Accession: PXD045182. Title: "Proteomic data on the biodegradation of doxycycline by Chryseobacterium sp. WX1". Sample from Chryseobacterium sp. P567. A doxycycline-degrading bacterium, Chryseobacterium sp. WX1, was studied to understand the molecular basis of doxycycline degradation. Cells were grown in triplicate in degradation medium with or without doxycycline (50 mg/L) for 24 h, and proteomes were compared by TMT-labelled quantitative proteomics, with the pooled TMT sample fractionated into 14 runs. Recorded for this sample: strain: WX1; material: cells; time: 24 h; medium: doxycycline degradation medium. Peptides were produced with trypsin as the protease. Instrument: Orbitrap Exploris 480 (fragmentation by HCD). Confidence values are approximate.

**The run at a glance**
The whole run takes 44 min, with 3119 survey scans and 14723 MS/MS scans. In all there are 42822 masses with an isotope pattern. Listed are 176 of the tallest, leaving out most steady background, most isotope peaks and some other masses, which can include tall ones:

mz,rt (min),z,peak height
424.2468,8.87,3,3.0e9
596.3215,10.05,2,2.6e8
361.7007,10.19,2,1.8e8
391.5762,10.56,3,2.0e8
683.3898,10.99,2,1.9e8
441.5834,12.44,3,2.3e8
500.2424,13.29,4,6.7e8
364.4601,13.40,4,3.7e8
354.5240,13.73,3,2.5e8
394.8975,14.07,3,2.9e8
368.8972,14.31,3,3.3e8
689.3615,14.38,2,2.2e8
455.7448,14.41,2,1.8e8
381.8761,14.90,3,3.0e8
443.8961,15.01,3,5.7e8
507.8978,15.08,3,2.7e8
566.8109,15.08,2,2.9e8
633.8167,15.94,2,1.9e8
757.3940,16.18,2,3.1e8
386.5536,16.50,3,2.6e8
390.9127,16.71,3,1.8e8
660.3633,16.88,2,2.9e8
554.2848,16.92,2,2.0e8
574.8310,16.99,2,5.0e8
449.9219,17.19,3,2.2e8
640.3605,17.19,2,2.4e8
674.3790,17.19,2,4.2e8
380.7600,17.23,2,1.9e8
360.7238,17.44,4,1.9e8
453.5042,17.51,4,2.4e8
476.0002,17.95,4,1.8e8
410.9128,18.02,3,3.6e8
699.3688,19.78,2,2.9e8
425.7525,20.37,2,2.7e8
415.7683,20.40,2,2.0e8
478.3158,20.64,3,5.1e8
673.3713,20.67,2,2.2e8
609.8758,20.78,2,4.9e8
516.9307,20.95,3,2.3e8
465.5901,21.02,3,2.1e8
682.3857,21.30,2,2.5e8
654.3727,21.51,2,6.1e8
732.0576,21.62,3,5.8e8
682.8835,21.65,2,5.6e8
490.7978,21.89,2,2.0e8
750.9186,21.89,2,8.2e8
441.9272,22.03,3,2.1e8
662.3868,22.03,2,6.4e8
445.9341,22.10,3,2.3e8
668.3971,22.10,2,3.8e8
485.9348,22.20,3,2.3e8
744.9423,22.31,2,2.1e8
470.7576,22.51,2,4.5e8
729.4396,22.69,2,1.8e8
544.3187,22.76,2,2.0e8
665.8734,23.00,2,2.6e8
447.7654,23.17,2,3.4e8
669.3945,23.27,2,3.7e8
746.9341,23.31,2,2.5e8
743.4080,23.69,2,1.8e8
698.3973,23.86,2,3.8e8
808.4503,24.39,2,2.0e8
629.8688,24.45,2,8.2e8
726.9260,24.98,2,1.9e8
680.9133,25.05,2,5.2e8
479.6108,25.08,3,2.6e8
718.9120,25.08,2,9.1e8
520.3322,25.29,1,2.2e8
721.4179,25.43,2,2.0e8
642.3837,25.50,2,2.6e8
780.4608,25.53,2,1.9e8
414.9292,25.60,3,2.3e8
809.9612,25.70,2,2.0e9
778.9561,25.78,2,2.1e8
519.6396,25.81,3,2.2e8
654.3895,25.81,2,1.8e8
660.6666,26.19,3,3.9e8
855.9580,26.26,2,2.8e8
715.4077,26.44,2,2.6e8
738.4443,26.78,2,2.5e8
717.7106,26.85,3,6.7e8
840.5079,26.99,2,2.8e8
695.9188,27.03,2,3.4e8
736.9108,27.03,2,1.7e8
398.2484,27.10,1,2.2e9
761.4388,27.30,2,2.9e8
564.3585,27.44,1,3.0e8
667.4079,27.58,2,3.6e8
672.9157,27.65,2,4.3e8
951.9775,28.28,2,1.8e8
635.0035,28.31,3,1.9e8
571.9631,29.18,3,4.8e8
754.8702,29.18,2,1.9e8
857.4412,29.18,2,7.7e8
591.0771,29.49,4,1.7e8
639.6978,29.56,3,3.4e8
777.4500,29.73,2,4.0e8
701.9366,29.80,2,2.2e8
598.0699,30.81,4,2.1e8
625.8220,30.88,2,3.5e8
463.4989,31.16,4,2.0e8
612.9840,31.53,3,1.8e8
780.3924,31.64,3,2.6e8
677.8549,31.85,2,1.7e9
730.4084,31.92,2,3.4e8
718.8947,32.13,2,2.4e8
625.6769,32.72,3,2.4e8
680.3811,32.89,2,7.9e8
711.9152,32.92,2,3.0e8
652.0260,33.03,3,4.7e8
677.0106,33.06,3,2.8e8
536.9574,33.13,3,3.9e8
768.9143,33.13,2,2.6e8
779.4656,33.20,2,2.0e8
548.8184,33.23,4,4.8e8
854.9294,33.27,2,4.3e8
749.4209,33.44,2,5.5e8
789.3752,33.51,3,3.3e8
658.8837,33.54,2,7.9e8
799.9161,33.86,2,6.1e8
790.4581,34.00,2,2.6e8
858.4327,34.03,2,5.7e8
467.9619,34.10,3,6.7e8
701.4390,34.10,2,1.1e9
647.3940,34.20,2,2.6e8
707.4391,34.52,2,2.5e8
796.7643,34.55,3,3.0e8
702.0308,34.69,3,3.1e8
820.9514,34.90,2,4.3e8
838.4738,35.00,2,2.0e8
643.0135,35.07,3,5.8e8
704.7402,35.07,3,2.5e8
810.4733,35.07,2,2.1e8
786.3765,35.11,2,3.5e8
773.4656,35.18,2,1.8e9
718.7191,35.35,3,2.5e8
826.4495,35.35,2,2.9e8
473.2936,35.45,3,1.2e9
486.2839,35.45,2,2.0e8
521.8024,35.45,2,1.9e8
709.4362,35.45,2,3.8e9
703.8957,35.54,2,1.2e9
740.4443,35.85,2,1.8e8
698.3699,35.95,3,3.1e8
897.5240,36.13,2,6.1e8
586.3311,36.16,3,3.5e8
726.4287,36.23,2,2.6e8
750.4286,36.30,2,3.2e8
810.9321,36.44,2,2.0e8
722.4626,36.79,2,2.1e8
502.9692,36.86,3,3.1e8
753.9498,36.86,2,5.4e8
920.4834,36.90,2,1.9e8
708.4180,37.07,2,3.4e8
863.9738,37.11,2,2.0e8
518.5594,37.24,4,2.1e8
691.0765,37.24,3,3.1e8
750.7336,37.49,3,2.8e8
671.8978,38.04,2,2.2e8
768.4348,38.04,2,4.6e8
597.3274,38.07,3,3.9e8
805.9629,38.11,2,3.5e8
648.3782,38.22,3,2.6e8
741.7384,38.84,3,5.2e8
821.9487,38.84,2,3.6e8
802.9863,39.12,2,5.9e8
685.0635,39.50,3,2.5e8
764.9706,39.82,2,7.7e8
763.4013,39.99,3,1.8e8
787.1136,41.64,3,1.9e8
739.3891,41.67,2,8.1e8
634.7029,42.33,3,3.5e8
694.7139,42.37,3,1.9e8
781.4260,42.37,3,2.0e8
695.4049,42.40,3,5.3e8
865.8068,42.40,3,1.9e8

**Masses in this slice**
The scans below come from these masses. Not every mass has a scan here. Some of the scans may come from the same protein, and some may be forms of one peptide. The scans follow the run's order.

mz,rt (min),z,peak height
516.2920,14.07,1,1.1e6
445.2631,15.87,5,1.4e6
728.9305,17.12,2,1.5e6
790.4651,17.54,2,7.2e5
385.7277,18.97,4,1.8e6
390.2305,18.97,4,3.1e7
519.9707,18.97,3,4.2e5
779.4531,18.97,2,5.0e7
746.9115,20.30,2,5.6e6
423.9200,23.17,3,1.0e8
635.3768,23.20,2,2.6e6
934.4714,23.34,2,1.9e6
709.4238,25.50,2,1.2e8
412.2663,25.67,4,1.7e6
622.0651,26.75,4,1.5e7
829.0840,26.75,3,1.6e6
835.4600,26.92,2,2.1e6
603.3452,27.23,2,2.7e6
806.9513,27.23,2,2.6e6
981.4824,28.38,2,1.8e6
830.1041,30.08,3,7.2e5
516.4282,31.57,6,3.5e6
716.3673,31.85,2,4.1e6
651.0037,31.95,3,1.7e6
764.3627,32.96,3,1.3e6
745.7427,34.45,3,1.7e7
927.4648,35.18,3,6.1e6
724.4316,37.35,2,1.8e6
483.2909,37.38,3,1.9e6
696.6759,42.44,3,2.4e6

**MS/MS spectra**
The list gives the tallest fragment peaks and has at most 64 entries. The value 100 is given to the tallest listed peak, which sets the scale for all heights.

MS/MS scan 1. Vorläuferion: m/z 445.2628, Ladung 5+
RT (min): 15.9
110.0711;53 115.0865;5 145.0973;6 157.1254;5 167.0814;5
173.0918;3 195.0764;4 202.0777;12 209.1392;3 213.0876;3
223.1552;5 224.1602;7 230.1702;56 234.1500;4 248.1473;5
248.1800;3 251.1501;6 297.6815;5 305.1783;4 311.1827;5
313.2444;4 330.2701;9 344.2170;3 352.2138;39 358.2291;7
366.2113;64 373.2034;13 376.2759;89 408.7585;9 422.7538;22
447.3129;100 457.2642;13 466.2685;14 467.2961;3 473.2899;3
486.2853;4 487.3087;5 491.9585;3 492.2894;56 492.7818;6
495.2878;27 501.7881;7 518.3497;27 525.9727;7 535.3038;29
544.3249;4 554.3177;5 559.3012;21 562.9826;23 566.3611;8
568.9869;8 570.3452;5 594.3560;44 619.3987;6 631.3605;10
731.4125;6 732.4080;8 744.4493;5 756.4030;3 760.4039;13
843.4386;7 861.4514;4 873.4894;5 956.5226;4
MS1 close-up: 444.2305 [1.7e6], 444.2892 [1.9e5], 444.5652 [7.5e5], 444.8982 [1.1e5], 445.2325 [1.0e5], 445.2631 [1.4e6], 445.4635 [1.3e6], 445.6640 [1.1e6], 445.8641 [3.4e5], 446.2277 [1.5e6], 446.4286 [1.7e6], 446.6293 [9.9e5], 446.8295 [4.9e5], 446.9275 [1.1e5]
What each peak is: y1 at 376.2759 | y2 at 447.3129 | y2²⁺ at 224.1602 | y3 at 518.3497 | y4 at 619.3987 | b1 at 358.2291 | b2 at 495.2878 | b2²⁺ at 248.1473 | b3 at 594.3560 | b3²⁺ at 297.6815 | b4 at 731.4125 | b4²⁺ at 366.2113 | b5²⁺ at 422.7538 | b6²⁺ at 466.2685 | b6³⁺ at 311.1827 | b7²⁺ at 501.7881 | b8²⁺ at 559.3012 | b8³⁺ at 373.2034 | b9³⁺ at 492.2894 | b10³⁺ at 535.3038 | b11³⁺ at 568.9869 | b6-H2O²⁺ at 457.2642 | b7-H2O²⁺ at 492.7818 | a2 at 467.2961 | a3 at 566.3611 | int TA-CO at 145.0973 | int TA at 173.0918 | int HL-CO at 223.1552 | int HL at 251.1501 | int DK(+229.16) at 473.2899 | int K(+229.16)E at 487.3087 | int SADK(+229.16) at 631.3605 | imm. H at 110.0711 | cleaved tag at 230.1702
Peptide matches: {"(+229.16)-QHVHLSADK(+229.16)ETAAK(+229.16)": 0.99}

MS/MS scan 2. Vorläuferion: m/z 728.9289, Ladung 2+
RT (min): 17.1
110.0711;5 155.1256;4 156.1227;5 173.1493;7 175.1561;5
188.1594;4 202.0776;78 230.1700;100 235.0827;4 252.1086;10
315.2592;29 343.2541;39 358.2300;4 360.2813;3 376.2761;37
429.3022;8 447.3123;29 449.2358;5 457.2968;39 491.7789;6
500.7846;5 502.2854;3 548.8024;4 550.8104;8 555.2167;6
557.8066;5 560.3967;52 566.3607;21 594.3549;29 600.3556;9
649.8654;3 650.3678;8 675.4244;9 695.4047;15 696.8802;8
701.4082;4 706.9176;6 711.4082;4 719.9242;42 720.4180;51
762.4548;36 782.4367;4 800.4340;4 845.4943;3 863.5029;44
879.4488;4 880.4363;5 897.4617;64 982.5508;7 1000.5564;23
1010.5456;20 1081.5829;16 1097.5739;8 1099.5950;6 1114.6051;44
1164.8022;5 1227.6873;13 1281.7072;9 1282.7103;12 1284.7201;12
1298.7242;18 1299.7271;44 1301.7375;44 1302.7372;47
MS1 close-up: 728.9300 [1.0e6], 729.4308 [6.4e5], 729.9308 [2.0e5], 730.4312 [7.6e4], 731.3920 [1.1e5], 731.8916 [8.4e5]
What each peak is: y1 at 376.2761 | y2 at 447.3123 | y3 at 560.3967 | y4 at 675.4244 | y5 at 762.4548 | y6 at 863.5029 | y7 at 1000.5564 | y7²⁺ at 500.7846 | y8 at 1114.6051 | y8²⁺ at 557.8066 | b1 at 343.2541 | b2 at 457.2968 | b3 at 594.3549 | b4 at 695.4047 | b5 at 782.4367 | b6 at 897.4617 | b6²⁺ at 449.2358 | b7 at 1010.5456 | b8 at 1081.5829 | y6-H2O at 845.4943 | y7-H2O at 982.5508 | y7-H2O²⁺ at 491.7789 | y8-NH3 at 1097.5739 | y8-H2O²⁺ at 548.8024 | b6-H2O at 879.4488 | b6-NH3 at 880.4363 | a1 at 315.2592 | a2 at 429.3022 | a3 at 566.3607 | p-H2O²⁺ at 719.9242 | p-NH3²⁺ at 720.4180 | int NH at 252.1086 | imm. H at 110.0711 | cleaved tag at 230.1700
Peptide matches: {"(+229.16)-INHTSDIAK(+229.16)": 0.99}

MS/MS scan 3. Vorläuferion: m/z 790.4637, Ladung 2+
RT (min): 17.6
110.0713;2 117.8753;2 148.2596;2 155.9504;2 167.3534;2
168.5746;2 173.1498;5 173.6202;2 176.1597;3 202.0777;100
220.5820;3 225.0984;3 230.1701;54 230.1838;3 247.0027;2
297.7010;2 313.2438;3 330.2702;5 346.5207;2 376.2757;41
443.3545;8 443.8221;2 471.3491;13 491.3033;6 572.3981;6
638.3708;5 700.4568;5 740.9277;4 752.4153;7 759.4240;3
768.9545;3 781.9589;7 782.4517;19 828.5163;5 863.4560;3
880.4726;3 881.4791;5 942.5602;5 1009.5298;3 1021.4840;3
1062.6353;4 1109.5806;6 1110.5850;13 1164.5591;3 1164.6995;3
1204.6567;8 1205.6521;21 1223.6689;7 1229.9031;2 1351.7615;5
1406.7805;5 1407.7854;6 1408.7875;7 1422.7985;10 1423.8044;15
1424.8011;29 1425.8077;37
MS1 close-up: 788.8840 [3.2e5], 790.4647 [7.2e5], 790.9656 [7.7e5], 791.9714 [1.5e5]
What each peak is: y1 at 376.2757 | y2 at 491.3033 | y3 at 638.3708 | y4 at 752.4153 | y5 at 880.4726 | y7 at 1109.5806 | b2 at 471.3491 | b3 at 572.3981 | b4 at 700.4568 | b5 at 828.5163 | b6 at 942.5602 | b8 at 1204.6567 | a1 at 330.2702 | a2 at 443.3545 | p-NH3²⁺ at 781.9589 | cleaved tag at 230.1701
Peptide matches: {"K(+229.16)ITQQNFDK(+229.16)": 0.95}

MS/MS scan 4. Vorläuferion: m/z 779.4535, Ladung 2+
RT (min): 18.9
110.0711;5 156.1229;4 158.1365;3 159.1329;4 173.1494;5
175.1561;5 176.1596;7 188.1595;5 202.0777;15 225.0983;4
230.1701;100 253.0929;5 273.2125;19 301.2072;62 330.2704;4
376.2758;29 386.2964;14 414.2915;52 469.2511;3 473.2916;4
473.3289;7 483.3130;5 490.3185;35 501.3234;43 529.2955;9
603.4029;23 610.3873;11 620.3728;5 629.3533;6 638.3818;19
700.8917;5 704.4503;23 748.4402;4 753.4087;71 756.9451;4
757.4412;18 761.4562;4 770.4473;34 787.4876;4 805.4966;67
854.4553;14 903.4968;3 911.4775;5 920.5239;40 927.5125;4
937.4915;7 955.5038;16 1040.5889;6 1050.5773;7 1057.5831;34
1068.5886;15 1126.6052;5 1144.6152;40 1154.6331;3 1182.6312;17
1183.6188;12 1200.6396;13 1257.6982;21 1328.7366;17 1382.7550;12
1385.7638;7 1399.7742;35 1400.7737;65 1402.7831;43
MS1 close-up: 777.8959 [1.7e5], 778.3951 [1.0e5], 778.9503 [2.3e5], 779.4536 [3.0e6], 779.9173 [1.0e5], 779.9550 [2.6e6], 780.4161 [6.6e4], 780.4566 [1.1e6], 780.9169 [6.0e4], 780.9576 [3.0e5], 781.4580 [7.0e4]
What each peak is: y1 at 376.2758 | y2 at 490.3185 | y3 at 603.4029 | y4 at 704.4503 | y5 at 805.4966 | y6 at 920.5239 | y7 at 1057.5831 | y7²⁺ at 529.2955 | y8 at 1144.6152 | y9 at 1257.6982 | y9²⁺ at 629.3533 | b1 at 301.2072 | b2 at 414.2915 | b3 at 501.3234 | b4 at 638.3818 | b5 at 753.4087 | b6 at 854.4553 | b7 at 955.5038 | b8 at 1068.5886 | b9 at 1182.6312 | y2-NH3 at 473.2916 | y5-H2O at 787.4876 | y6-NH3 at 903.4968 | y8-H2O at 1126.6052 | b3-H2O at 483.3130 | b4-H2O at 620.3728 | b7-H2O at 937.4915 | b7-H2O²⁺ at 469.2511 | b8-H2O at 1050.5773 | a1 at 273.2125 | a2 at 386.2964 | a3 at 473.3289 | a4 at 610.3873 | a7 at 927.5125 | a8 at 1040.5889 | a9 at 1154.6331 | p-H2O²⁺ at 770.4473 | int SH at 225.0983 | int HD at 253.0929 | imm. H at 110.0711 | cleaved tag at 230.1701
Peptide matches: {"(+229.16)-ALSHDTTLNK(+229.16)": 0.99}

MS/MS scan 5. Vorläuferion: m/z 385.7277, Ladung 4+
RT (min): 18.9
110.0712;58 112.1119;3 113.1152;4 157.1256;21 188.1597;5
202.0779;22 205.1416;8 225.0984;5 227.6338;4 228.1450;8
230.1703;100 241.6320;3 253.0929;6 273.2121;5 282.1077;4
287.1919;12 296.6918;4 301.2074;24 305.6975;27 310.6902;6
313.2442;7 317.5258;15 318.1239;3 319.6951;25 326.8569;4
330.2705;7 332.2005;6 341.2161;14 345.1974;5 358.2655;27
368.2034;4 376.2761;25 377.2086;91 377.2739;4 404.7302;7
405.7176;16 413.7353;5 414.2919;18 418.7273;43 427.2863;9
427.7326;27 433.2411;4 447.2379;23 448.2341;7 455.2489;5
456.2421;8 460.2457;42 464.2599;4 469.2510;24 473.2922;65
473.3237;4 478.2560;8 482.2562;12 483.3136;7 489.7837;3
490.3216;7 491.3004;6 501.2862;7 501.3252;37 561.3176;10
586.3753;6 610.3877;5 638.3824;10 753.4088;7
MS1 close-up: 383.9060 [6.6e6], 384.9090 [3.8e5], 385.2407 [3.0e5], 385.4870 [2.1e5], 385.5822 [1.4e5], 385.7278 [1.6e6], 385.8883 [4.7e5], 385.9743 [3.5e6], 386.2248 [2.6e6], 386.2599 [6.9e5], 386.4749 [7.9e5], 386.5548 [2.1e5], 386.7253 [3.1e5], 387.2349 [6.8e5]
What each peak is: none
Peptide matches: unknown

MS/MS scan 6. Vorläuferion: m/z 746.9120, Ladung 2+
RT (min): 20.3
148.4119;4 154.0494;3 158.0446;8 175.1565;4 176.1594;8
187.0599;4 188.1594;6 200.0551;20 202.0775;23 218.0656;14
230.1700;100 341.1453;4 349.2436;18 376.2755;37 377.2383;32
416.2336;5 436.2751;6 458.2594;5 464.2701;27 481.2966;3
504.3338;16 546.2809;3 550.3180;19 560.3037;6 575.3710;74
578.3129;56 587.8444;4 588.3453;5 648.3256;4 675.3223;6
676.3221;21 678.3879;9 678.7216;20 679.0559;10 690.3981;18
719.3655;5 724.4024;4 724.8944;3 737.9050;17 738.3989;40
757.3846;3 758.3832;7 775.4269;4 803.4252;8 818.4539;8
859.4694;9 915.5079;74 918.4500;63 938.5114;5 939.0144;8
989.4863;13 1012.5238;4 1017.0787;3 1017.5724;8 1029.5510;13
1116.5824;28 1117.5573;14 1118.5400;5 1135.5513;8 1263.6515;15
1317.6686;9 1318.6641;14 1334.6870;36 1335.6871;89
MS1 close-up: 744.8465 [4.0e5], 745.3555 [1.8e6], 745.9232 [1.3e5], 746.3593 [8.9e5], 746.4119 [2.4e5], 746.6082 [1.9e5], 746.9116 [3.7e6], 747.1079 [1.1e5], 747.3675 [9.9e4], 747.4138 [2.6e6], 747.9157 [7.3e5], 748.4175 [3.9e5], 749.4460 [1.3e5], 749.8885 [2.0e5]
What each peak is: y1 at 376.2755 | y2 at 504.3338 | y3 at 575.3710 | y4 at 690.3981 | y5 at 818.4539 | y6 at 915.5079 | y6²⁺ at 458.2594 | y7 at 1029.5510 | y8 at 1116.5824 | b1 at 377.2383 | b2 at 464.2701 | b3 at 578.3129 | b5 at 803.4252 | b6 at 918.4500 | b7 at 989.4863 | y7-NH3 at 1012.5238 | b3-H2O at 560.3037 | a1 at 349.2436 | a2 at 436.2751 | a3 at 550.3180 | a5 at 775.4269 | p-H2O²⁺ at 737.9050 | p-NH3²⁺ at 738.3989 | int PQD at 341.1453 | cleaved tag at 230.1700
Peptide matches: {"(+229.16)-FSNPQDAQK(+229.16)": 0.99}

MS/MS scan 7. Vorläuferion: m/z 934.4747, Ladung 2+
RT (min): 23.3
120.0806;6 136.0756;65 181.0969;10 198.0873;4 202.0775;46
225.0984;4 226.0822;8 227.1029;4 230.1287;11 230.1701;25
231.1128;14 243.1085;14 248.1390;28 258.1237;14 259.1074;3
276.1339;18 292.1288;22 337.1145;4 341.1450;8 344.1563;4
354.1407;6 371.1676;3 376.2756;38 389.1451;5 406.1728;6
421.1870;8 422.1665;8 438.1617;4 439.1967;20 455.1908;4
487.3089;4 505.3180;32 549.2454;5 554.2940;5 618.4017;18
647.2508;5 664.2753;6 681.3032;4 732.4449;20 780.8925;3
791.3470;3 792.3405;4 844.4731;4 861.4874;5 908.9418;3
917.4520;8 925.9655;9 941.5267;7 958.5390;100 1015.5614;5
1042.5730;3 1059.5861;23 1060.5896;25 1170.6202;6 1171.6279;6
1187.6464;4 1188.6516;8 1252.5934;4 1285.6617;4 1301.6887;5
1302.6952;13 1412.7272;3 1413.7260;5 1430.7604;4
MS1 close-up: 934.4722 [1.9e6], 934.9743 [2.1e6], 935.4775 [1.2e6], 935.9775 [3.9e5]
What each peak is: y1 at 376.2756 | y2 at 505.3180 | y3 at 618.4017 | y4 at 732.4449 | y5 at 861.4874 | y6 at 958.5390 | y7 at 1059.5861 | y8 at 1187.6464 | y9 at 1301.6887 | b2 at 276.1339 | b3 at 439.1967 | b5 at 681.3032 | y2-H2O at 487.3089 | y8-NH3 at 1170.6202 | y10-NH3 at 1412.7272 | b2-H2O at 258.1237 | b2-NH3 at 259.1074 | b3-H2O at 421.1870 | b3-NH3 at 422.1665 | b4-H2O at 549.2454 | b5-NH3 at 664.2753 | b6-H2O at 791.3470 | a2 at 248.1390 | p-NH3²⁺ at 925.9655 | int PE at 227.1029 | int QN at 243.1085 | int YQ at 292.1288 | int PEN at 341.1450 | int NQT at 344.1563 | int QNQ at 371.1676 | int YQN at 406.1728 | imm. F at 120.0806 | imm. Y at 136.0756 | cleaved tag at 230.1701 | y7 isotope at 1060.5896 | y8-NH3 isotope at 1171.6279 | y10-NH3 isotope at 1413.7260
Peptide matches: {"QFYQNQTPENLEK(+229.16)": 0.99}

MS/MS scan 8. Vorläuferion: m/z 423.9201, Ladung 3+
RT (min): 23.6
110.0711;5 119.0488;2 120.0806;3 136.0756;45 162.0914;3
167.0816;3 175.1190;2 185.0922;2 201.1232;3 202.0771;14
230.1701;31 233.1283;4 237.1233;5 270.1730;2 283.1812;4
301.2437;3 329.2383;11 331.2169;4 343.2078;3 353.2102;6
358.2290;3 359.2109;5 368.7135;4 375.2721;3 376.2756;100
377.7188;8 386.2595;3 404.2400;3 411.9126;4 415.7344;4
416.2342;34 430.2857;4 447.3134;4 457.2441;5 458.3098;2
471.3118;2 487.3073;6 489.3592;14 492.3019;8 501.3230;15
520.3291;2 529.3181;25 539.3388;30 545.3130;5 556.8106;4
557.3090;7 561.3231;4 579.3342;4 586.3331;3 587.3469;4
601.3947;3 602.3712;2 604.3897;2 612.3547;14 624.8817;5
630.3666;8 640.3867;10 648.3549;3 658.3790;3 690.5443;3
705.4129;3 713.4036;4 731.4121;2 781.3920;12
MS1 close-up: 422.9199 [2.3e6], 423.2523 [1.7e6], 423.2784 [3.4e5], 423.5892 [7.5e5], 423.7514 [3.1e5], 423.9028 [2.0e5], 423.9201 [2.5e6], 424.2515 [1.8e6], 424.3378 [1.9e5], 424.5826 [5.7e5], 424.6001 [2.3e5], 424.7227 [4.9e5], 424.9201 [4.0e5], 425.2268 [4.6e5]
What each peak is: y1 at 376.2756 | y2 at 539.3388 | y2²⁺ at 270.1730 | y3 at 640.3867 | b1 at 359.2109 | b2 at 416.2342 | b3 at 529.3181 | b4 at 630.3666 | b5 at 731.4121 | b4-H2O at 612.3547 | b5-H2O at 713.4036 | a1 at 331.2169 | a3 at 501.3230 | a4 at 602.3712 | imm. Y at 136.0756 | cleaved tag at 230.1701
Peptide matches: {"(+229.16)-EGLTTYK(+229.16)": 0.95}

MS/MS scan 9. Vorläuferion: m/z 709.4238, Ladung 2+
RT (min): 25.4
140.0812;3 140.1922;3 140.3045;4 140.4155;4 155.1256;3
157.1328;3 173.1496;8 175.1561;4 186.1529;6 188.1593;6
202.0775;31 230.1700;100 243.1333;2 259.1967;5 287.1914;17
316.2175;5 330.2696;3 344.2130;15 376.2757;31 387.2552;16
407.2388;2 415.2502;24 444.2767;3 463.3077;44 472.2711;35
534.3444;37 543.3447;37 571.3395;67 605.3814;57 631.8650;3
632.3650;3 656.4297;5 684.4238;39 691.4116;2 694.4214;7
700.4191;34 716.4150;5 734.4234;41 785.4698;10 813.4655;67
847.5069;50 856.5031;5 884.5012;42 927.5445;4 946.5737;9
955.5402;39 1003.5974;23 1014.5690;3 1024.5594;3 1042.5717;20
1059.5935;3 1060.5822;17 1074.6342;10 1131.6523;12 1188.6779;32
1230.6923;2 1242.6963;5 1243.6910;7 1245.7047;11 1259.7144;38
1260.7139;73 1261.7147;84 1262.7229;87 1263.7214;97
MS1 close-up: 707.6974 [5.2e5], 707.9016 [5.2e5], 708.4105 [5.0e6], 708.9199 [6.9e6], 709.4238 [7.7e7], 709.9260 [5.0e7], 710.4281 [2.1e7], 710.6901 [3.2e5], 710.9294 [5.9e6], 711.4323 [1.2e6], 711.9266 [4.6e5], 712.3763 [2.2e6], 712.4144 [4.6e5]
What each peak is: y1 at 376.2757 | y2 at 463.3077 | y3 at 534.3444 | y4 at 605.3814 | y5 at 734.4234 | y6 at 847.5069 | y7 at 946.5737 | y8 at 1003.5974 | y9 at 1074.6342 | y10 at 1131.6523 | b1 at 287.1914 | b2 at 344.2130 | b3 at 415.2502 | b4 at 472.2711 | b5 at 571.3395 | b6 at 684.4238 | b7 at 813.4655 | b8 at 884.5012 | b9 at 955.5402 | b10 at 1042.5717 | y5-H2O at 716.4150 | b10-H2O at 1024.5594 | a1 at 259.1967 | a2 at 316.2175 | a3 at 387.2552 | a4 at 444.2767 | a5 at 543.3447 | a6 at 656.4297 | a7 at 785.4698 | a8 at 856.5031 | a9 at 927.5445 | p-H2O²⁺ at 700.4191 | int LE at 243.1333 | cleaved tag at 230.1700
Peptide matches: {"(+229.16)-GGAGVLEAASK(+229.16)": 0.99}

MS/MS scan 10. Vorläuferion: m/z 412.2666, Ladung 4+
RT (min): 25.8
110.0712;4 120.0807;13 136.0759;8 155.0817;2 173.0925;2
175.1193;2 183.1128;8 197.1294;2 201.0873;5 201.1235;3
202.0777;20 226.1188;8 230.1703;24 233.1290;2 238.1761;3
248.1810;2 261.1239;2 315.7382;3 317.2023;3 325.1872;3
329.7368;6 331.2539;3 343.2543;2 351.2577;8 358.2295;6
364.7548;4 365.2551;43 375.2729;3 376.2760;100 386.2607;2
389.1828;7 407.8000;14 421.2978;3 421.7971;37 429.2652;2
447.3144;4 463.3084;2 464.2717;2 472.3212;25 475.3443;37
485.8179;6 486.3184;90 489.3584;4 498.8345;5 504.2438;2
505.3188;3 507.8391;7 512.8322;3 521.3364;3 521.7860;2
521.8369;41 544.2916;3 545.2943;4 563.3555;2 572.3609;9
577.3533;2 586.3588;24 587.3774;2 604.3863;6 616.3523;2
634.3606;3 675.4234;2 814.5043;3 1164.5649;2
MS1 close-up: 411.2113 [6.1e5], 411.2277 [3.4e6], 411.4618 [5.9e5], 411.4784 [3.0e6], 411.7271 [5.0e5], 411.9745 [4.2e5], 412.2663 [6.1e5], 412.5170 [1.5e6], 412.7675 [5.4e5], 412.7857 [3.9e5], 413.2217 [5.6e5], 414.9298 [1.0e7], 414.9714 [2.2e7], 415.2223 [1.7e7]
What each peak is: y1 at 376.2760 | y2 at 475.3443 | y2²⁺ at 238.1761 | y3 at 604.3863 | y4 at 675.4234 | b2²⁺ at 329.7368 | b3²⁺ at 365.2551 | b4²⁺ at 421.7971 | b5²⁺ at 486.3184 | b6²⁺ at 521.8369 | b7²⁺ at 586.3588 | b6-H2O²⁺ at 512.8322 | b7-H2O²⁺ at 577.3533 | int EA-CO at 173.0925 | int EA at 201.0873 | cleaved tag at 230.1703
Peptide matches: {"(+229.16)-K(+229.16)AALEAEVK(+229.16)": 0.99}

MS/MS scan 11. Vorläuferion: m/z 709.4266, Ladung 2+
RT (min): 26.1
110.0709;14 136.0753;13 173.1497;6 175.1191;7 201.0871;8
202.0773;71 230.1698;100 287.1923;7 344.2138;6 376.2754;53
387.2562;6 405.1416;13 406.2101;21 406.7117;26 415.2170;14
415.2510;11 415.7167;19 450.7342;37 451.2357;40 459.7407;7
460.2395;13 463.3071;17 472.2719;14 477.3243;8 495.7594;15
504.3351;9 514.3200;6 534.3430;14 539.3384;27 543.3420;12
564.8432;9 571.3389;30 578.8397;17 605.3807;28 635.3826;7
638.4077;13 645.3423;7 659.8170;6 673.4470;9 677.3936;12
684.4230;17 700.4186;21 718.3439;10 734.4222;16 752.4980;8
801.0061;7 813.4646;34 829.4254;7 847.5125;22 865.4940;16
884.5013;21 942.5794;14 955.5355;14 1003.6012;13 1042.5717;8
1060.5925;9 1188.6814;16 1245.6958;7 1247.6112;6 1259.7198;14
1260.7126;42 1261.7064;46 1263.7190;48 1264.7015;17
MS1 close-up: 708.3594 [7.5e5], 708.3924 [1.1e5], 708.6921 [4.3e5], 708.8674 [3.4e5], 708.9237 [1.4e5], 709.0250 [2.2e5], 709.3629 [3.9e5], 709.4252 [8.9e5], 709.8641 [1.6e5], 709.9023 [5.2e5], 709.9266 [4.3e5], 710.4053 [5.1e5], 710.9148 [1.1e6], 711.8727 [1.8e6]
The same precursor as scan 9. Recurring here: scan 9's b10, y1, y2, y3, y4, y5, y6 and y8.
What each peak is: y1 at 376.2754 | y2 at 463.3071 | y3 at 534.3430 | y4 at 605.3807 | y5 at 734.4222 | y6 at 847.5125 | y8 at 1003.6012 | b1 at 287.1923 | b2 at 344.2138 | b3 at 415.2510 | b4 at 472.2719 | b5 at 571.3389 | b6 at 684.4230 | b7 at 813.4646 | b8 at 884.5013 | b9 at 955.5355 | b10 at 1042.5717 | a3 at 387.2562 | a5 at 543.3420 | p-H2O²⁺ at 700.4186 | cleaved tag at 230.1698
Peptide matches: {"(+229.16)-GGAGVLEAASK(+229.16)": 0.99}

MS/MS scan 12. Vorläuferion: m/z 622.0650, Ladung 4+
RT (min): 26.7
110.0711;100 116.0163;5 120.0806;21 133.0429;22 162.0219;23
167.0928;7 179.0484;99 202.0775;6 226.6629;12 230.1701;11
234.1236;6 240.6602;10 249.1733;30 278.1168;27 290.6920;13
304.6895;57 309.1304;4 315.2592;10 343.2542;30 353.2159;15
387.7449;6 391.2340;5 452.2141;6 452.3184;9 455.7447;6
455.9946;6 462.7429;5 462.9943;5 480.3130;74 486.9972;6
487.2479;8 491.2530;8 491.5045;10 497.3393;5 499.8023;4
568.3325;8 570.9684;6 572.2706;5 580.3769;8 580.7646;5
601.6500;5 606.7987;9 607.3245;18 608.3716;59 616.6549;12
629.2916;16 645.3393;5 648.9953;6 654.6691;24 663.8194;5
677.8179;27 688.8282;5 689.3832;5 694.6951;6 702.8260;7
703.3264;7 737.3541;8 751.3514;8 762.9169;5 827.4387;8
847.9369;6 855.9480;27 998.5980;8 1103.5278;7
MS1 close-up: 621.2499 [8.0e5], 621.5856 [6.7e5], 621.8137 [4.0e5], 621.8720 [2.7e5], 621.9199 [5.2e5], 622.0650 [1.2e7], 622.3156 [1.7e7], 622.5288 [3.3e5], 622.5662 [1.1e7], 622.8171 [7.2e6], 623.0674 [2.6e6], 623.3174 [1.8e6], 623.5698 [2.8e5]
What each peak is: y1 at 179.0484 | y2 at 278.1168 | b1 at 343.2542 | b2 at 480.3130 | b2²⁺ at 240.6602 | b3 at 608.3716 | b3²⁺ at 304.6895 | b4²⁺ at 353.2159 | b7 at 998.5980 | b7²⁺ at 499.8023 | b8²⁺ at 568.3325 | b10²⁺ at 689.3832 | b11²⁺ at 762.9169 | b12²⁺ at 827.4387 | b13²⁺ at 855.9480 | b13³⁺ at 570.9684 | b14³⁺ at 616.6549 | b15³⁺ at 654.6691 | a1 at 315.2592 | a2 at 452.3184 | a3 at 580.3769 | int GHN at 309.1304 | int PPPV at 391.2340 | imm. H at 110.0711 | imm. F at 120.0806 | imm. C(cam) at 133.0429 | cleaved tag at 230.1701
Peptide matches: {"(+229.16)-IHQPPPVHQNFEGHNFVVC(+57.02)": 0.99}

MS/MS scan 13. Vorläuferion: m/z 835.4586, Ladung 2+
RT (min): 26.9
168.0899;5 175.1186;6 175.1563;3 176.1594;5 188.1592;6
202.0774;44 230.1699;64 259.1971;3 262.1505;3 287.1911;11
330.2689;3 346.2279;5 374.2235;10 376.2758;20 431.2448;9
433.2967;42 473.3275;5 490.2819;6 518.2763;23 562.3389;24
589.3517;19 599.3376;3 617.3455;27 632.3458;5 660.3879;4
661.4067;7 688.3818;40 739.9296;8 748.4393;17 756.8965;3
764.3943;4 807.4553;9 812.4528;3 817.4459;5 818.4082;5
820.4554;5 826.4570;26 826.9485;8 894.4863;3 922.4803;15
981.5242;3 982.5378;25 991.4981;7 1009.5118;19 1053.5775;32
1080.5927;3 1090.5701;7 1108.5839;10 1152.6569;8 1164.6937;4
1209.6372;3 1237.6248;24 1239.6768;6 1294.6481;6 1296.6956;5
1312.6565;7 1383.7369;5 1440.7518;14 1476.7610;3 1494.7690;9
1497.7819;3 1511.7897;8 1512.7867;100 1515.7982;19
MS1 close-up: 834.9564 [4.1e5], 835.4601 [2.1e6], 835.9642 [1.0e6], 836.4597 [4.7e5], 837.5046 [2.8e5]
What each peak is: y1 at 376.2758 | y2 at 433.2967 | y3 at 562.3389 | y4 at 661.4067 | y5 at 748.4393 | y7 at 982.5378 | y8 at 1053.5775 | y10 at 1239.6768 | y11 at 1296.6956 | y12 at 1383.7369 | b1 at 287.1911 | b2 at 374.2235 | b3 at 431.2448 | b4 at 518.2763 | b5 at 617.3455 | b6 at 688.3818 | b8 at 922.4803 | b9 at 1009.5118 | b10 at 1108.5839 | b11 at 1237.6248 | b12 at 1294.6481 | b5-H2O at 599.3376 | b7-H2O at 817.4459 | b9-H2O at 991.4981 | b10-H2O at 1090.5701 | a1 at 259.1971 | a2 at 346.2279 | a4 at 490.2819 | a5 at 589.3517 | a6 at 660.3879 | a8 at 894.4863 | a9 at 981.5242 | a10 at 1080.5927 | a11 at 1209.6372 | p-H2O²⁺ at 826.4570 | p-NH3²⁺ at 826.9485 | cleaved tag at 230.1699
Peptide matches: {"(+229.16)-GSGSVAFSSVEGK(+229.16)": 0.99}

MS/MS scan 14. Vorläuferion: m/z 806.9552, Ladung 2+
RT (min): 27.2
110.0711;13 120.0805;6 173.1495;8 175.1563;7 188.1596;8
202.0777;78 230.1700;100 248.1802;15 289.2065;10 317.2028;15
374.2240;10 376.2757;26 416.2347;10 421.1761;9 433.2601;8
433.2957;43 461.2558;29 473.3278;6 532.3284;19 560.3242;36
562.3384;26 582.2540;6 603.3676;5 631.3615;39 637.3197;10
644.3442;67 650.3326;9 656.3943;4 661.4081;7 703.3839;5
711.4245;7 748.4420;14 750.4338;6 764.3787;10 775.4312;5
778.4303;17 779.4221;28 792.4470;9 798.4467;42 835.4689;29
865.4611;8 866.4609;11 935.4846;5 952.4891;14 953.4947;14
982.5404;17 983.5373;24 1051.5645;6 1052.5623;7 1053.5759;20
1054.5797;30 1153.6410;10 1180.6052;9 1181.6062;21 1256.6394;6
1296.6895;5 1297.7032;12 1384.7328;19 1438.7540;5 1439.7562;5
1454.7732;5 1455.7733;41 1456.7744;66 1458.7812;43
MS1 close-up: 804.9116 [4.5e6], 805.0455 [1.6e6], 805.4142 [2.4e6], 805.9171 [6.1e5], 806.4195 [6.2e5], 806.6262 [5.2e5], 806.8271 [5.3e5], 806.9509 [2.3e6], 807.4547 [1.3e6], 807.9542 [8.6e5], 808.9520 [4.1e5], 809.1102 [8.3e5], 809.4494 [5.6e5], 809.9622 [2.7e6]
Against scan 13, this peptide measures about 57.01 Da lighter. Shared peaks include scan 13's y1, y2, y3, y4, y5, y7, y8 and y11. Moved by the same mass: that scan's b6 to 631.3615 (b5 here), b8 to 865.4611 (b7 here), b9 to 952.4891 (b8 here), b10 to 1051.5645 (b9 here), b11 to 1180.6052 (b10 here).
What each peak is: y1 at 376.2757 | y2 at 433.2957 | y3 at 562.3384 | y4 at 661.4081 | y5 at 748.4420 | y6 at 835.4689 | y7 at 982.5404 | y8 at 1053.5759 | y11 at 1296.6895 | b1 at 317.2028 | b2 at 374.2240 | b3 at 461.2558 | b4 at 560.3242 | b5 at 631.3615 | b6 at 778.4303 | b7 at 865.4611 | b8 at 952.4891 | b9 at 1051.5645 | b10 at 1180.6052 | a1 at 289.2065 | a3 at 433.2601 | a4 at 532.3284 | a5 at 603.3676 | a6 at 750.4338 | imm. F at 120.0805 | cleaved tag at 230.1700 | b8 isotope at 953.4947 | b9 isotope at 1052.5623
Peptide matches: {"(+229.16)-SGSVAFSSVEGK(+229.16)": 0.90}

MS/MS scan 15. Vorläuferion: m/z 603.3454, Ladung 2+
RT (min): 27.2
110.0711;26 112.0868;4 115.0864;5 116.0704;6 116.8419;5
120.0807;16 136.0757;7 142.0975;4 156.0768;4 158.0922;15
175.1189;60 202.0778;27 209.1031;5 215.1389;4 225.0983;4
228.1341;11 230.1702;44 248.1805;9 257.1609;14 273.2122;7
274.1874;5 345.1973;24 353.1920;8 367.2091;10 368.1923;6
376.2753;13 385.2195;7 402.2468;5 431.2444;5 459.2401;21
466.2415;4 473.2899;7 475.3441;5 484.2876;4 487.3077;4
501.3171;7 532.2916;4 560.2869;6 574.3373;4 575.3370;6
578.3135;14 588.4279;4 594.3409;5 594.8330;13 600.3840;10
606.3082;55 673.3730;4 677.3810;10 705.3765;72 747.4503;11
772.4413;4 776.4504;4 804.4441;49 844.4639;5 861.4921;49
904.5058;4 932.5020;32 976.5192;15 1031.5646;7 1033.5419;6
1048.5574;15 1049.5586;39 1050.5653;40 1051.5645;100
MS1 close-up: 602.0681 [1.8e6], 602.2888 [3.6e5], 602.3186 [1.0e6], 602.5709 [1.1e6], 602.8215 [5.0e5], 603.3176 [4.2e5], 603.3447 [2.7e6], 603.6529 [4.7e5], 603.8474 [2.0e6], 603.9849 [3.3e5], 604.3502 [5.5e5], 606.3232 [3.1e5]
What each peak is: y1 at 175.1189 | y2 at 274.1874 | y3 at 402.2468 | y4 at 501.3171 | y5 at 600.3840 | y6 at 747.4503 | y7 at 861.4921 | b1 at 345.1973 | b2 at 459.2401 | b3 at 606.3082 | b4 at 705.3765 | b5 at 804.4441 | b6 at 932.5020 | b7 at 1031.5646 | y1-NH3 at 158.0922 | y2-NH3 at 257.1609 | y3-NH3 at 385.2195 | y4-NH3 at 484.2876 | y7-NH3 at 844.4639 | a3 at 578.3135 | a4 at 677.3810 | a5 at 776.4504 | a6 at 904.5058 | p-H2O²⁺ at 594.3409 | p-NH3²⁺ at 594.8330 | int VQ at 228.1341 | imm. R-NH3 at 112.0868 | imm. F at 120.0807 | cleaved tag at 230.1702
Peptide matches: {"(+229.16)-DNFVVQVR": 0.99}

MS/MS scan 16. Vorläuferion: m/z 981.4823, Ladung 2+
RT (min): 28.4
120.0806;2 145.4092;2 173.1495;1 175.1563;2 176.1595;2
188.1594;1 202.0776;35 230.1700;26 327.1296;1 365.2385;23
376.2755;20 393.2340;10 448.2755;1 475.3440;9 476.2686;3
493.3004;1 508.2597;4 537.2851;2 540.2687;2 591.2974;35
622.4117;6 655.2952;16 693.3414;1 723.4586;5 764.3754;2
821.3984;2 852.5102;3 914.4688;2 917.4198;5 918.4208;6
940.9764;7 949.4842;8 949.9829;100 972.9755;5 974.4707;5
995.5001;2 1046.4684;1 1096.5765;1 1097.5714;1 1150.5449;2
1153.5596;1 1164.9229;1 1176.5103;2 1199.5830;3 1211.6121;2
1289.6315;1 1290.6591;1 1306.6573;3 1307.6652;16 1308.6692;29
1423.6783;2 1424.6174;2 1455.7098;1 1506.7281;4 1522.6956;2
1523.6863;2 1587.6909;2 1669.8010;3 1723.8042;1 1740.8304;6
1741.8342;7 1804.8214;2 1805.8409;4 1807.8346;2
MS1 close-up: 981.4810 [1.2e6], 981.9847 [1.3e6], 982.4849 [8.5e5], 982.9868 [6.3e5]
What each peak is: y1 at 376.2755 | y2 at 475.3440 | y3 at 622.4117 | y4 at 723.4586 | y5 at 852.5102 | y7 at 1096.5765 | y9 at 1307.6652 | b1 at 393.2340 | b2 at 540.2687 | b3 at 655.2952 | b2-CH4SO at 476.2686 | b3-CH4SO at 591.2974 | b6-CH4SO at 917.4198 | b7-CH4SO at 1046.4684 | b11-CH4SO at 1522.6956 | a1 at 365.2385 | p-CH4SO²⁺ at 949.4842 | p-NH3²⁺ at 972.9755 | int DPN at 327.1296 | imm. F at 120.0806 | cleaved tag at 230.1700 | b6-CH4SO isotope at 918.4208 | y7 isotope at 1097.5714 | b11-CH4SO isotope at 1523.6863
Peptide matches: {"(+229.16)-YM(+15.99)DPNDEETFVK(+229.16)": 0.99}

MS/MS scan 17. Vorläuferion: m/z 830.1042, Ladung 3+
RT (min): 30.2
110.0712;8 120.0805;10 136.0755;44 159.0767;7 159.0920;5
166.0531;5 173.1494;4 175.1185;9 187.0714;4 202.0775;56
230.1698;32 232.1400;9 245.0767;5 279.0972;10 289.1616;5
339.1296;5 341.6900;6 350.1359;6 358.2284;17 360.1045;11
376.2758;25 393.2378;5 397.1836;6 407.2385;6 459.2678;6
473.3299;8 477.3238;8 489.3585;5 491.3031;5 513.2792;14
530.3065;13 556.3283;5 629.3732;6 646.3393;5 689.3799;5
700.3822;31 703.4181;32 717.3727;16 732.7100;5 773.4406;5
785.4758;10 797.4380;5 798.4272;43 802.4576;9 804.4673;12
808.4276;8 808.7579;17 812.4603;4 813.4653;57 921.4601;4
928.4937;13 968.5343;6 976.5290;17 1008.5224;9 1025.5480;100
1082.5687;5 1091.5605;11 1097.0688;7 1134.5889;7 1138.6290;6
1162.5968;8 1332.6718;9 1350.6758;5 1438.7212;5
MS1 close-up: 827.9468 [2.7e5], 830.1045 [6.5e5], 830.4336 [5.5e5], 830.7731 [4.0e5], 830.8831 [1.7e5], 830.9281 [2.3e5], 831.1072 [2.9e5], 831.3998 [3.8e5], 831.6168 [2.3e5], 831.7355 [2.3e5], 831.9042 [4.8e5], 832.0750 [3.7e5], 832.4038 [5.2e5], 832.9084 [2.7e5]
What each peak is: y1 at 175.1185 | y2 at 289.1616 | y4 at 459.2678 | y5 at 530.3065 | y6 at 629.3732 | y9 at 928.4937 | y10 at 1025.5480 | y10²⁺ at 513.2792 | y11 at 1138.6290 | b1 at 358.2284 | b3 at 556.3283 | b5 at 700.3822 | b6 at 813.4653 | b7 at 976.5290 | b8 at 1091.5605 | b9 at 1162.5968 | b11 at 1350.6758 | y10-NH3 at 1008.5224 | b11-H2O at 1332.6718 | a6 at 785.4758 | int AS at 159.0767 | int N(+0.98)A at 187.0714 | int YN(+0.98) at 279.0972 | int YN(+0.98)A at 350.1359 | int PGNQ at 397.1836 | imm. Y at 136.0755 | cleaved tag at 230.1698
Peptide matches: {"(+229.16)-QPTSGIYN(+0.98)ASTIPGNQVAGINR": 0.99}

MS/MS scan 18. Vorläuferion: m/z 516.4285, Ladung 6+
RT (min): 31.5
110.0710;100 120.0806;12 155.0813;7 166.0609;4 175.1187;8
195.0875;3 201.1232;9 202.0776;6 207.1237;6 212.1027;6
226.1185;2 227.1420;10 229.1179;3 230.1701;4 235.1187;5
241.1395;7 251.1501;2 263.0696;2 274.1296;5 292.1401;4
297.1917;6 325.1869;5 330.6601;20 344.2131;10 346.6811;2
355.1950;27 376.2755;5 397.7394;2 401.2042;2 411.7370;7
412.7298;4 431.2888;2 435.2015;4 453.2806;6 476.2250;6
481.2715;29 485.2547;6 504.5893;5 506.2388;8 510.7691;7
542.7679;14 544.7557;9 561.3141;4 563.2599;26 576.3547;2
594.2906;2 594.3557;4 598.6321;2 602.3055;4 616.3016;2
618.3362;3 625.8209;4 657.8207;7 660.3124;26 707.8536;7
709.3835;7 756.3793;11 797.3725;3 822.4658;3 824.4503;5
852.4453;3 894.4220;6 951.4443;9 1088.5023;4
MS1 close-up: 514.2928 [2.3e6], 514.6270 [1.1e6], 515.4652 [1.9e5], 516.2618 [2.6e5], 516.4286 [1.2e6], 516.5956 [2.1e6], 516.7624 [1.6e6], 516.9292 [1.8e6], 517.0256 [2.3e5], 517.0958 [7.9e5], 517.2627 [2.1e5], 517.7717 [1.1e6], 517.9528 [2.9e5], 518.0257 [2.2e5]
What each peak is: y1 at 175.1187 | y3 at 435.2015 | y4 at 506.2388 | y5 at 563.2599 | y6 at 660.3124 | y6²⁺ at 330.6601 | y7 at 797.3725 | y8 at 894.4220 | y9 at 951.4443 | y9²⁺ at 476.2250 | y10 at 1088.5023 | y10²⁺ at 544.7557 | y11²⁺ at 594.2906 | y14²⁺ at 707.8536 | y15²⁺ at 756.3793 | y15³⁺ at 504.5893 | b1 at 344.2131 | b2 at 481.2715 | b2²⁺ at 241.1395 | b3 at 594.3557 | b4 at 709.3835 | b4²⁺ at 355.1950 | b5 at 822.4658 | b5²⁺ at 411.7370 | b6²⁺ at 485.2547 | b7²⁺ at 542.7679 | b8²⁺ at 616.3016 | b14³⁺ at 598.6321 | b4-NH3²⁺ at 346.6811 | b9-H2O²⁺ at 657.8207 | a2 at 453.2806 | int PG at 155.0813 | int HG at 195.0875 | int ID-CO at 201.1232 | int HP-CO at 207.1237 | int PGG at 212.1027 | int PGA at 226.1185 | int ID at 229.1179 | int HP at 235.1187 | int HI at 251.1501 | int M(+15.99)D at 263.0696 | int HPG at 292.1401 | int PGGI at 325.1869 | int PGGIVH at 561.3141 | imm. H at 110.0710 | imm. F at 120.0806 | cleaved tag at 230.1701
Peptide matches: {"(+229.16)-NHIDLM(+15.99)DFTLHPGGIVHGPHPGAMER": 0.99}

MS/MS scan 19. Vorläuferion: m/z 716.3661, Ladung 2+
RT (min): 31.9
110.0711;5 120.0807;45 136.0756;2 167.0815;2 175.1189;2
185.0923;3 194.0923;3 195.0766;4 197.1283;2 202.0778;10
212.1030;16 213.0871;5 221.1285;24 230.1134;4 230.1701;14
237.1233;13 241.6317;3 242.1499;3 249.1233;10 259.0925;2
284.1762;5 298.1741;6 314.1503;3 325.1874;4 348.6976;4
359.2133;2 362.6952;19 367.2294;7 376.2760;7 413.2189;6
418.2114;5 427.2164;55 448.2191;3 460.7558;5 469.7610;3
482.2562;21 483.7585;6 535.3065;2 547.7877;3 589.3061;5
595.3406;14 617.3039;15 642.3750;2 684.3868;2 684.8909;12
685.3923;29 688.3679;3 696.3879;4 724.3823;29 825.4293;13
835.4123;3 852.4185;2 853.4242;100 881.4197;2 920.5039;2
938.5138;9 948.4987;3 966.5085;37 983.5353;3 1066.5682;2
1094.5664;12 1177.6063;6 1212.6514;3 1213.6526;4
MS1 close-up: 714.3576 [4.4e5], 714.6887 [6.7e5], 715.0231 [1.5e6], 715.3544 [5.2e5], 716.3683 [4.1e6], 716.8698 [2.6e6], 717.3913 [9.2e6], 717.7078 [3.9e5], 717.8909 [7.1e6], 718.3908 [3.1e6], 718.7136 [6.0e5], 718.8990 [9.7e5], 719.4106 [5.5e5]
What each peak is: y2 at 237.1233 | b1 at 367.2294 | b2 at 482.2562 | b3 at 595.3406 | b4 at 724.3823 | b5 at 853.4242 | b5²⁺ at 427.2164 | b6 at 966.5085 | b6²⁺ at 483.7585 | b7 at 1094.5664 | b7²⁺ at 547.7877 | y4-H2O at 448.2191 | b5-H2O at 835.4123 | b5-H2O²⁺ at 418.2114 | b6-H2O at 948.4987 | b8-H2O at 1177.6063 | b8-H2O²⁺ at 589.3061 | a4 at 696.3879 | a5 at 825.4293 | a6 at 938.5138 | a7 at 1066.5682 | int QT-H2O at 212.1030 | int TF-CO at 221.1285 | int QT at 230.1134 | int IQ at 242.1499 | int TF at 249.1233 | int EE at 259.0925 | imm. H at 110.0711 | imm. F at 120.0807 | cleaved tag at 230.1701
Peptide matches: {"(+229.16)-HDLEEIQTFA": 0.99}

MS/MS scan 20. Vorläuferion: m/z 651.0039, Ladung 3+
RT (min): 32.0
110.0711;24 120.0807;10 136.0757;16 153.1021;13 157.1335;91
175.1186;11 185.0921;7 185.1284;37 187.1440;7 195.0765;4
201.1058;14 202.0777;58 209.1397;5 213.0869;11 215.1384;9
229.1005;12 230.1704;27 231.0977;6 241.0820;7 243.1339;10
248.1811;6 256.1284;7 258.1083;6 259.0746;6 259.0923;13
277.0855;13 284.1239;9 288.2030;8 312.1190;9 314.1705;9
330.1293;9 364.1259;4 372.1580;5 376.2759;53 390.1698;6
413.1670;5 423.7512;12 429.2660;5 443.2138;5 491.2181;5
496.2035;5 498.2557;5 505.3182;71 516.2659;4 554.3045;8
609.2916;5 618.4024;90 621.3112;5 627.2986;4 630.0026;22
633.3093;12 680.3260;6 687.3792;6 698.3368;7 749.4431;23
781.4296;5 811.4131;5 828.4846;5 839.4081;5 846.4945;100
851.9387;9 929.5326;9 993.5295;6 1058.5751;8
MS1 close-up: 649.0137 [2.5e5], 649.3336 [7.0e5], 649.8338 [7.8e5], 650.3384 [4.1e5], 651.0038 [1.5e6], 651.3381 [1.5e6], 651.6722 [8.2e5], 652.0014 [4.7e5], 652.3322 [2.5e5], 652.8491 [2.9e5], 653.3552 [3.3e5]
What each peak is: y1 at 376.2759 | y2 at 505.3182 | y3 at 618.4024 | y4 at 749.4431 | y5 at 846.4945 | y5²⁺ at 423.7512 | y6 at 993.5295 | b2 at 185.1284 | b3 at 314.1705 | b4 at 443.2138 | y5-H2O at 828.4846 | y6-CH4SO at 929.5326 | y7-CH4SO at 1058.5751 | b7-H2O at 698.3368 | b8-H2O at 811.4131 | a2 at 157.1335 | int TL-CO at 187.1440 | int PM-CO at 201.1058 | int TL at 215.1384 | int PM at 229.1005 | int EE-CO at 231.0977 | int EE-H2O at 241.0820 | int IE at 243.1339 | int EM(+15.99)-H2O at 259.0746 | int EE at 259.0923 | int EM(+15.99) at 277.0855 | int EEA-H2O at 312.1190 | int EEA at 330.1293 | int LEM(+15.99)-H2O at 372.1580 | int LEM(+15.99) at 390.1698 | int TLEM(+15.99) at 491.2181 | cleaved tag at 230.1704
Peptide matches: {"AIEEATTLEM(+15.99)PMLEK(+229.16)": 0.99}

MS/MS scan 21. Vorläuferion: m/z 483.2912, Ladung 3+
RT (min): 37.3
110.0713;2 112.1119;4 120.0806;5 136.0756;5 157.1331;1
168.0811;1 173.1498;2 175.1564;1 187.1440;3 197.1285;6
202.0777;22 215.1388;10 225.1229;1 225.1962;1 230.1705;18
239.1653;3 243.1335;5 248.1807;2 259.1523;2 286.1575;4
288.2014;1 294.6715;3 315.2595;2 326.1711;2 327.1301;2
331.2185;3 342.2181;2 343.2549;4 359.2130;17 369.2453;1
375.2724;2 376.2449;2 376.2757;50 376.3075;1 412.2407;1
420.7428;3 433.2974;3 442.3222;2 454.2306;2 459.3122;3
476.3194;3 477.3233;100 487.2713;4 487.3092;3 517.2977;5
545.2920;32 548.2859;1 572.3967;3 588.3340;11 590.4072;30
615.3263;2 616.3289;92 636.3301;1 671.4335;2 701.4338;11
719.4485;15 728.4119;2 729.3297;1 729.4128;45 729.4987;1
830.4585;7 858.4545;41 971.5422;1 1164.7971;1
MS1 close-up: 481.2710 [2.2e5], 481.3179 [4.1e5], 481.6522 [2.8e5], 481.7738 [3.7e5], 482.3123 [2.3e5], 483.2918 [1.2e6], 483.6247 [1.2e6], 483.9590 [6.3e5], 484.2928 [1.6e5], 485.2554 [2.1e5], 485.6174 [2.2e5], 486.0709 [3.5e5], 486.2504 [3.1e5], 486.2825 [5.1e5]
What each peak is: y1 at 376.2757 | y2 at 477.3233 | y2²⁺ at 239.1653 | y3 at 590.4072 | y4 at 719.4485 | b1 at 359.2130 | b2 at 545.2920 | b3 at 616.3289 | b4 at 729.4128 | b5 at 858.4545 | b6 at 971.5422 | y2-H2O at 459.3122 | y3-H2O at 572.3967 | y4-H2O at 701.4338 | a1 at 331.2185 | a2 at 517.2977 | a3 at 588.3340 | a5 at 830.4585 | int IT-CO at 187.1440 | int IT-H2O at 197.1285 | int IT at 215.1388 | int LE-H2O at 225.1229 | int LE at 243.1335 | cleaved tag at 230.1705
Peptide matches: {"(+229.16)-EWALEITK(+229.16)": 0.99}

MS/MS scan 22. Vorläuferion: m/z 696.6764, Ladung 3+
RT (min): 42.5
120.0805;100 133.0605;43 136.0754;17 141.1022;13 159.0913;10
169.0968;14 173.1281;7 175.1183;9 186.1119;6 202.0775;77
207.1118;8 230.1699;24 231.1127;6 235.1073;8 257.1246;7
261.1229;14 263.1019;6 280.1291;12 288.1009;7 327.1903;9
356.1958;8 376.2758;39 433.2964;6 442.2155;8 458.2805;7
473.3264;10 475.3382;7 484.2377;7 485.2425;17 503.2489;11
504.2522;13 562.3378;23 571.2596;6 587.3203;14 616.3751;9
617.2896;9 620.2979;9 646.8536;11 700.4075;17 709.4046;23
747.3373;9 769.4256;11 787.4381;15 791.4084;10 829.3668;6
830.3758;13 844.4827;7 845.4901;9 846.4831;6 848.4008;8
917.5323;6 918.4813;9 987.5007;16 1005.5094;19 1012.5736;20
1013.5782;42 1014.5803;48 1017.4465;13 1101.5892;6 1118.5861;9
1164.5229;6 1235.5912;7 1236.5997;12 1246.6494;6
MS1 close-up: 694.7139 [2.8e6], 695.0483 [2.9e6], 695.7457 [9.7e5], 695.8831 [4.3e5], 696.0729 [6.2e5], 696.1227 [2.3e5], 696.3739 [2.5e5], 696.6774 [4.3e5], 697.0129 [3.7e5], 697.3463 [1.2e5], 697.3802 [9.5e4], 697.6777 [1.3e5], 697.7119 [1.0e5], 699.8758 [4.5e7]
What each peak is: y1 at 133.0605 | y2 at 280.1291 | b2 at 458.2805 | b3 at 587.3203 | b4 at 700.4075 | b5 at 787.4381 | b6 at 918.4813 | b7 at 1005.5094 | b8 at 1118.5861 | b9 at 1246.6494 | y2-NH3 at 263.1019 | b5-H2O at 769.4256 | b7-H2O at 987.5007 | imm. F at 120.0805 | cleaved tag at 230.1699
Peptide matches: {"(+229.16)-IDEISMSIQQSFAEFN": 0.98}

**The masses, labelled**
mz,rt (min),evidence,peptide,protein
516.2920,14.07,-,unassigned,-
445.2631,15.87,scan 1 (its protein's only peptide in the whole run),(+229.16)-QHVHLSADK(+229.16)ETAAK(+229.16),kptA (rests on one peptide)
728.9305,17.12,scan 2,(+229.16)-INHTSDIAK(+229.16),Vgr family protein (A0A411DSY7)
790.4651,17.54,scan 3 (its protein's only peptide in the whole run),K(+229.16)ITQQNFDK(+229.16),aceB (rests on one peptide)
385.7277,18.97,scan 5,unassigned,-
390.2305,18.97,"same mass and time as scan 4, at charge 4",(+229.16)-ALSHDTTLNK(+229.16),MotA/TolQ/ExbB proton channel family protein (A0A411DHX4)
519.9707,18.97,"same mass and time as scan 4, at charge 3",(+229.16)-ALSHDTTLNK(+229.16),MotA/TolQ/ExbB proton channel family protein (A0A411DHX4)
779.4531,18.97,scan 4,(+229.16)-ALSHDTTLNK(+229.16),MotA/TolQ/ExbB proton channel family protein (A0A411DHX4)
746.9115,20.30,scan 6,(+229.16)-FSNPQDAQK(+229.16),DUF4872 domain-containing protein (A0A411DNZ3)
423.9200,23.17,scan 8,(+229.16)-EGLTTYK(+229.16),MotA/TolQ/ExbB proton channel family protein (A0A411DHX4)
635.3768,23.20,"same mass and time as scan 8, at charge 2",(+229.16)-EGLTTYK(+229.16),MotA/TolQ/ExbB proton channel family protein (A0A411DHX4)
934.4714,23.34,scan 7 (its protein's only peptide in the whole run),QFYQNQTPENLEK(+229.16),Uncharacterized protein (A0A0N1KRX4) (rests on one peptide)
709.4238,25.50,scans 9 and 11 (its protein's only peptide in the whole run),(+229.16)-GGAGVLEAASK(+229.16),NADPH-dependent oxidoreductase (A0AAD0YQ75) (rests on one peptide)
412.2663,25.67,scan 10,(+229.16)-K(+229.16)AALEAEVK(+229.16),rpsP
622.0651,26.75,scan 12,(+229.16)-IHQPPPVHQNFEGHNFVVC(+57.02),"Homogentisate 1,2-dioxygenase (A0A0N0ZU84)"
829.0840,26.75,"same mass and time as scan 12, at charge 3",(+229.16)-IHQPPPVHQNFEGHNFVVC(+57.02),"Homogentisate 1,2-dioxygenase (A0A0N0ZU84)"
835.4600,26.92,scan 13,(+229.16)-GSGSVAFSSVEGK(+229.16),MotA/TolQ/ExbB proton channel family protein (A0A411DHX4)
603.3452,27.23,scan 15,(+229.16)-DNFVVQVR,MotA/TolQ/ExbB proton channel family protein (A0A411DHX4)
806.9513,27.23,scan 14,(+229.16)-SGSVAFSSVEGK(+229.16),MotA/TolQ/ExbB proton channel family protein (A0A411DHX4)
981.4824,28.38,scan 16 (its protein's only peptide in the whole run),(+229.16)-YM(+15.99)DPNDEETFVK(+229.16),leuS (rests on one peptide)
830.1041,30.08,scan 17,(+229.16)-QPTSGIYN(+0.98)ASTIPGNQVAGINR,Vgr family protein (A0A411DSY7)
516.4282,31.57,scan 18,(+229.16)-NHIDLM(+15.99)DFTLHPGGIVHGPHPGAMER,"Homogentisate 1,2-dioxygenase (A0A0N0ZU84)"
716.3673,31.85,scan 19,(+229.16)-HDLEEIQTFA,Acyl-ACP desaturase (A0A1Z3W039)
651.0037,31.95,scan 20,AIEEATTLEM(+15.99)PMLEK(+229.16),MotA/TolQ/ExbB proton channel family protein (A0A411DHX4)
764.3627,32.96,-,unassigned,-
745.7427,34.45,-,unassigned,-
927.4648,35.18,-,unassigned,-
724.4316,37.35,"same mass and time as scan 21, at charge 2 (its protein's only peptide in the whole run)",(+229.16)-EWALEITK(+229.16),DNA ligase (ATP) (A0AAD0YTD9) (rests on one peptide)
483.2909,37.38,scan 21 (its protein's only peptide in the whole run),(+229.16)-EWALEITK(+229.16),DNA ligase (ATP) (A0AAD0YTD9) (rests on one peptide)
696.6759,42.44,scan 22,(+229.16)-IDEISMSIQQSFAEFN,MotA/TolQ/ExbB proton channel family protein (A0A411DHX4)

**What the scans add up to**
- Scans 2 and 17: 2 peptides of Vgr family protein (EU348_20590, A0A411DSY7, Chryseobacterium indologenes). These scans cover residues 92-113 and 350-358 of its 720 residues.
- Scans 4, 8, 13, 14, 15, 20 and 22: 7 peptides of MotA/TolQ/ExbB proton channel family protein (EU348_01915, A0A411DHX4, Chryseobacterium indologenes). These scans cover residues 54-66, 115-122, 150-166, 176-190 and 272-287 of its 287 residues.
- Scans 12 and 18: 2 peptides of Homogentisate 1,2-dioxygenase (AOB46_15965, A0A0N0ZU84, Chryseobacterium indologenes). These scans cover residues 260-278 and 318-343 of its 395 residues.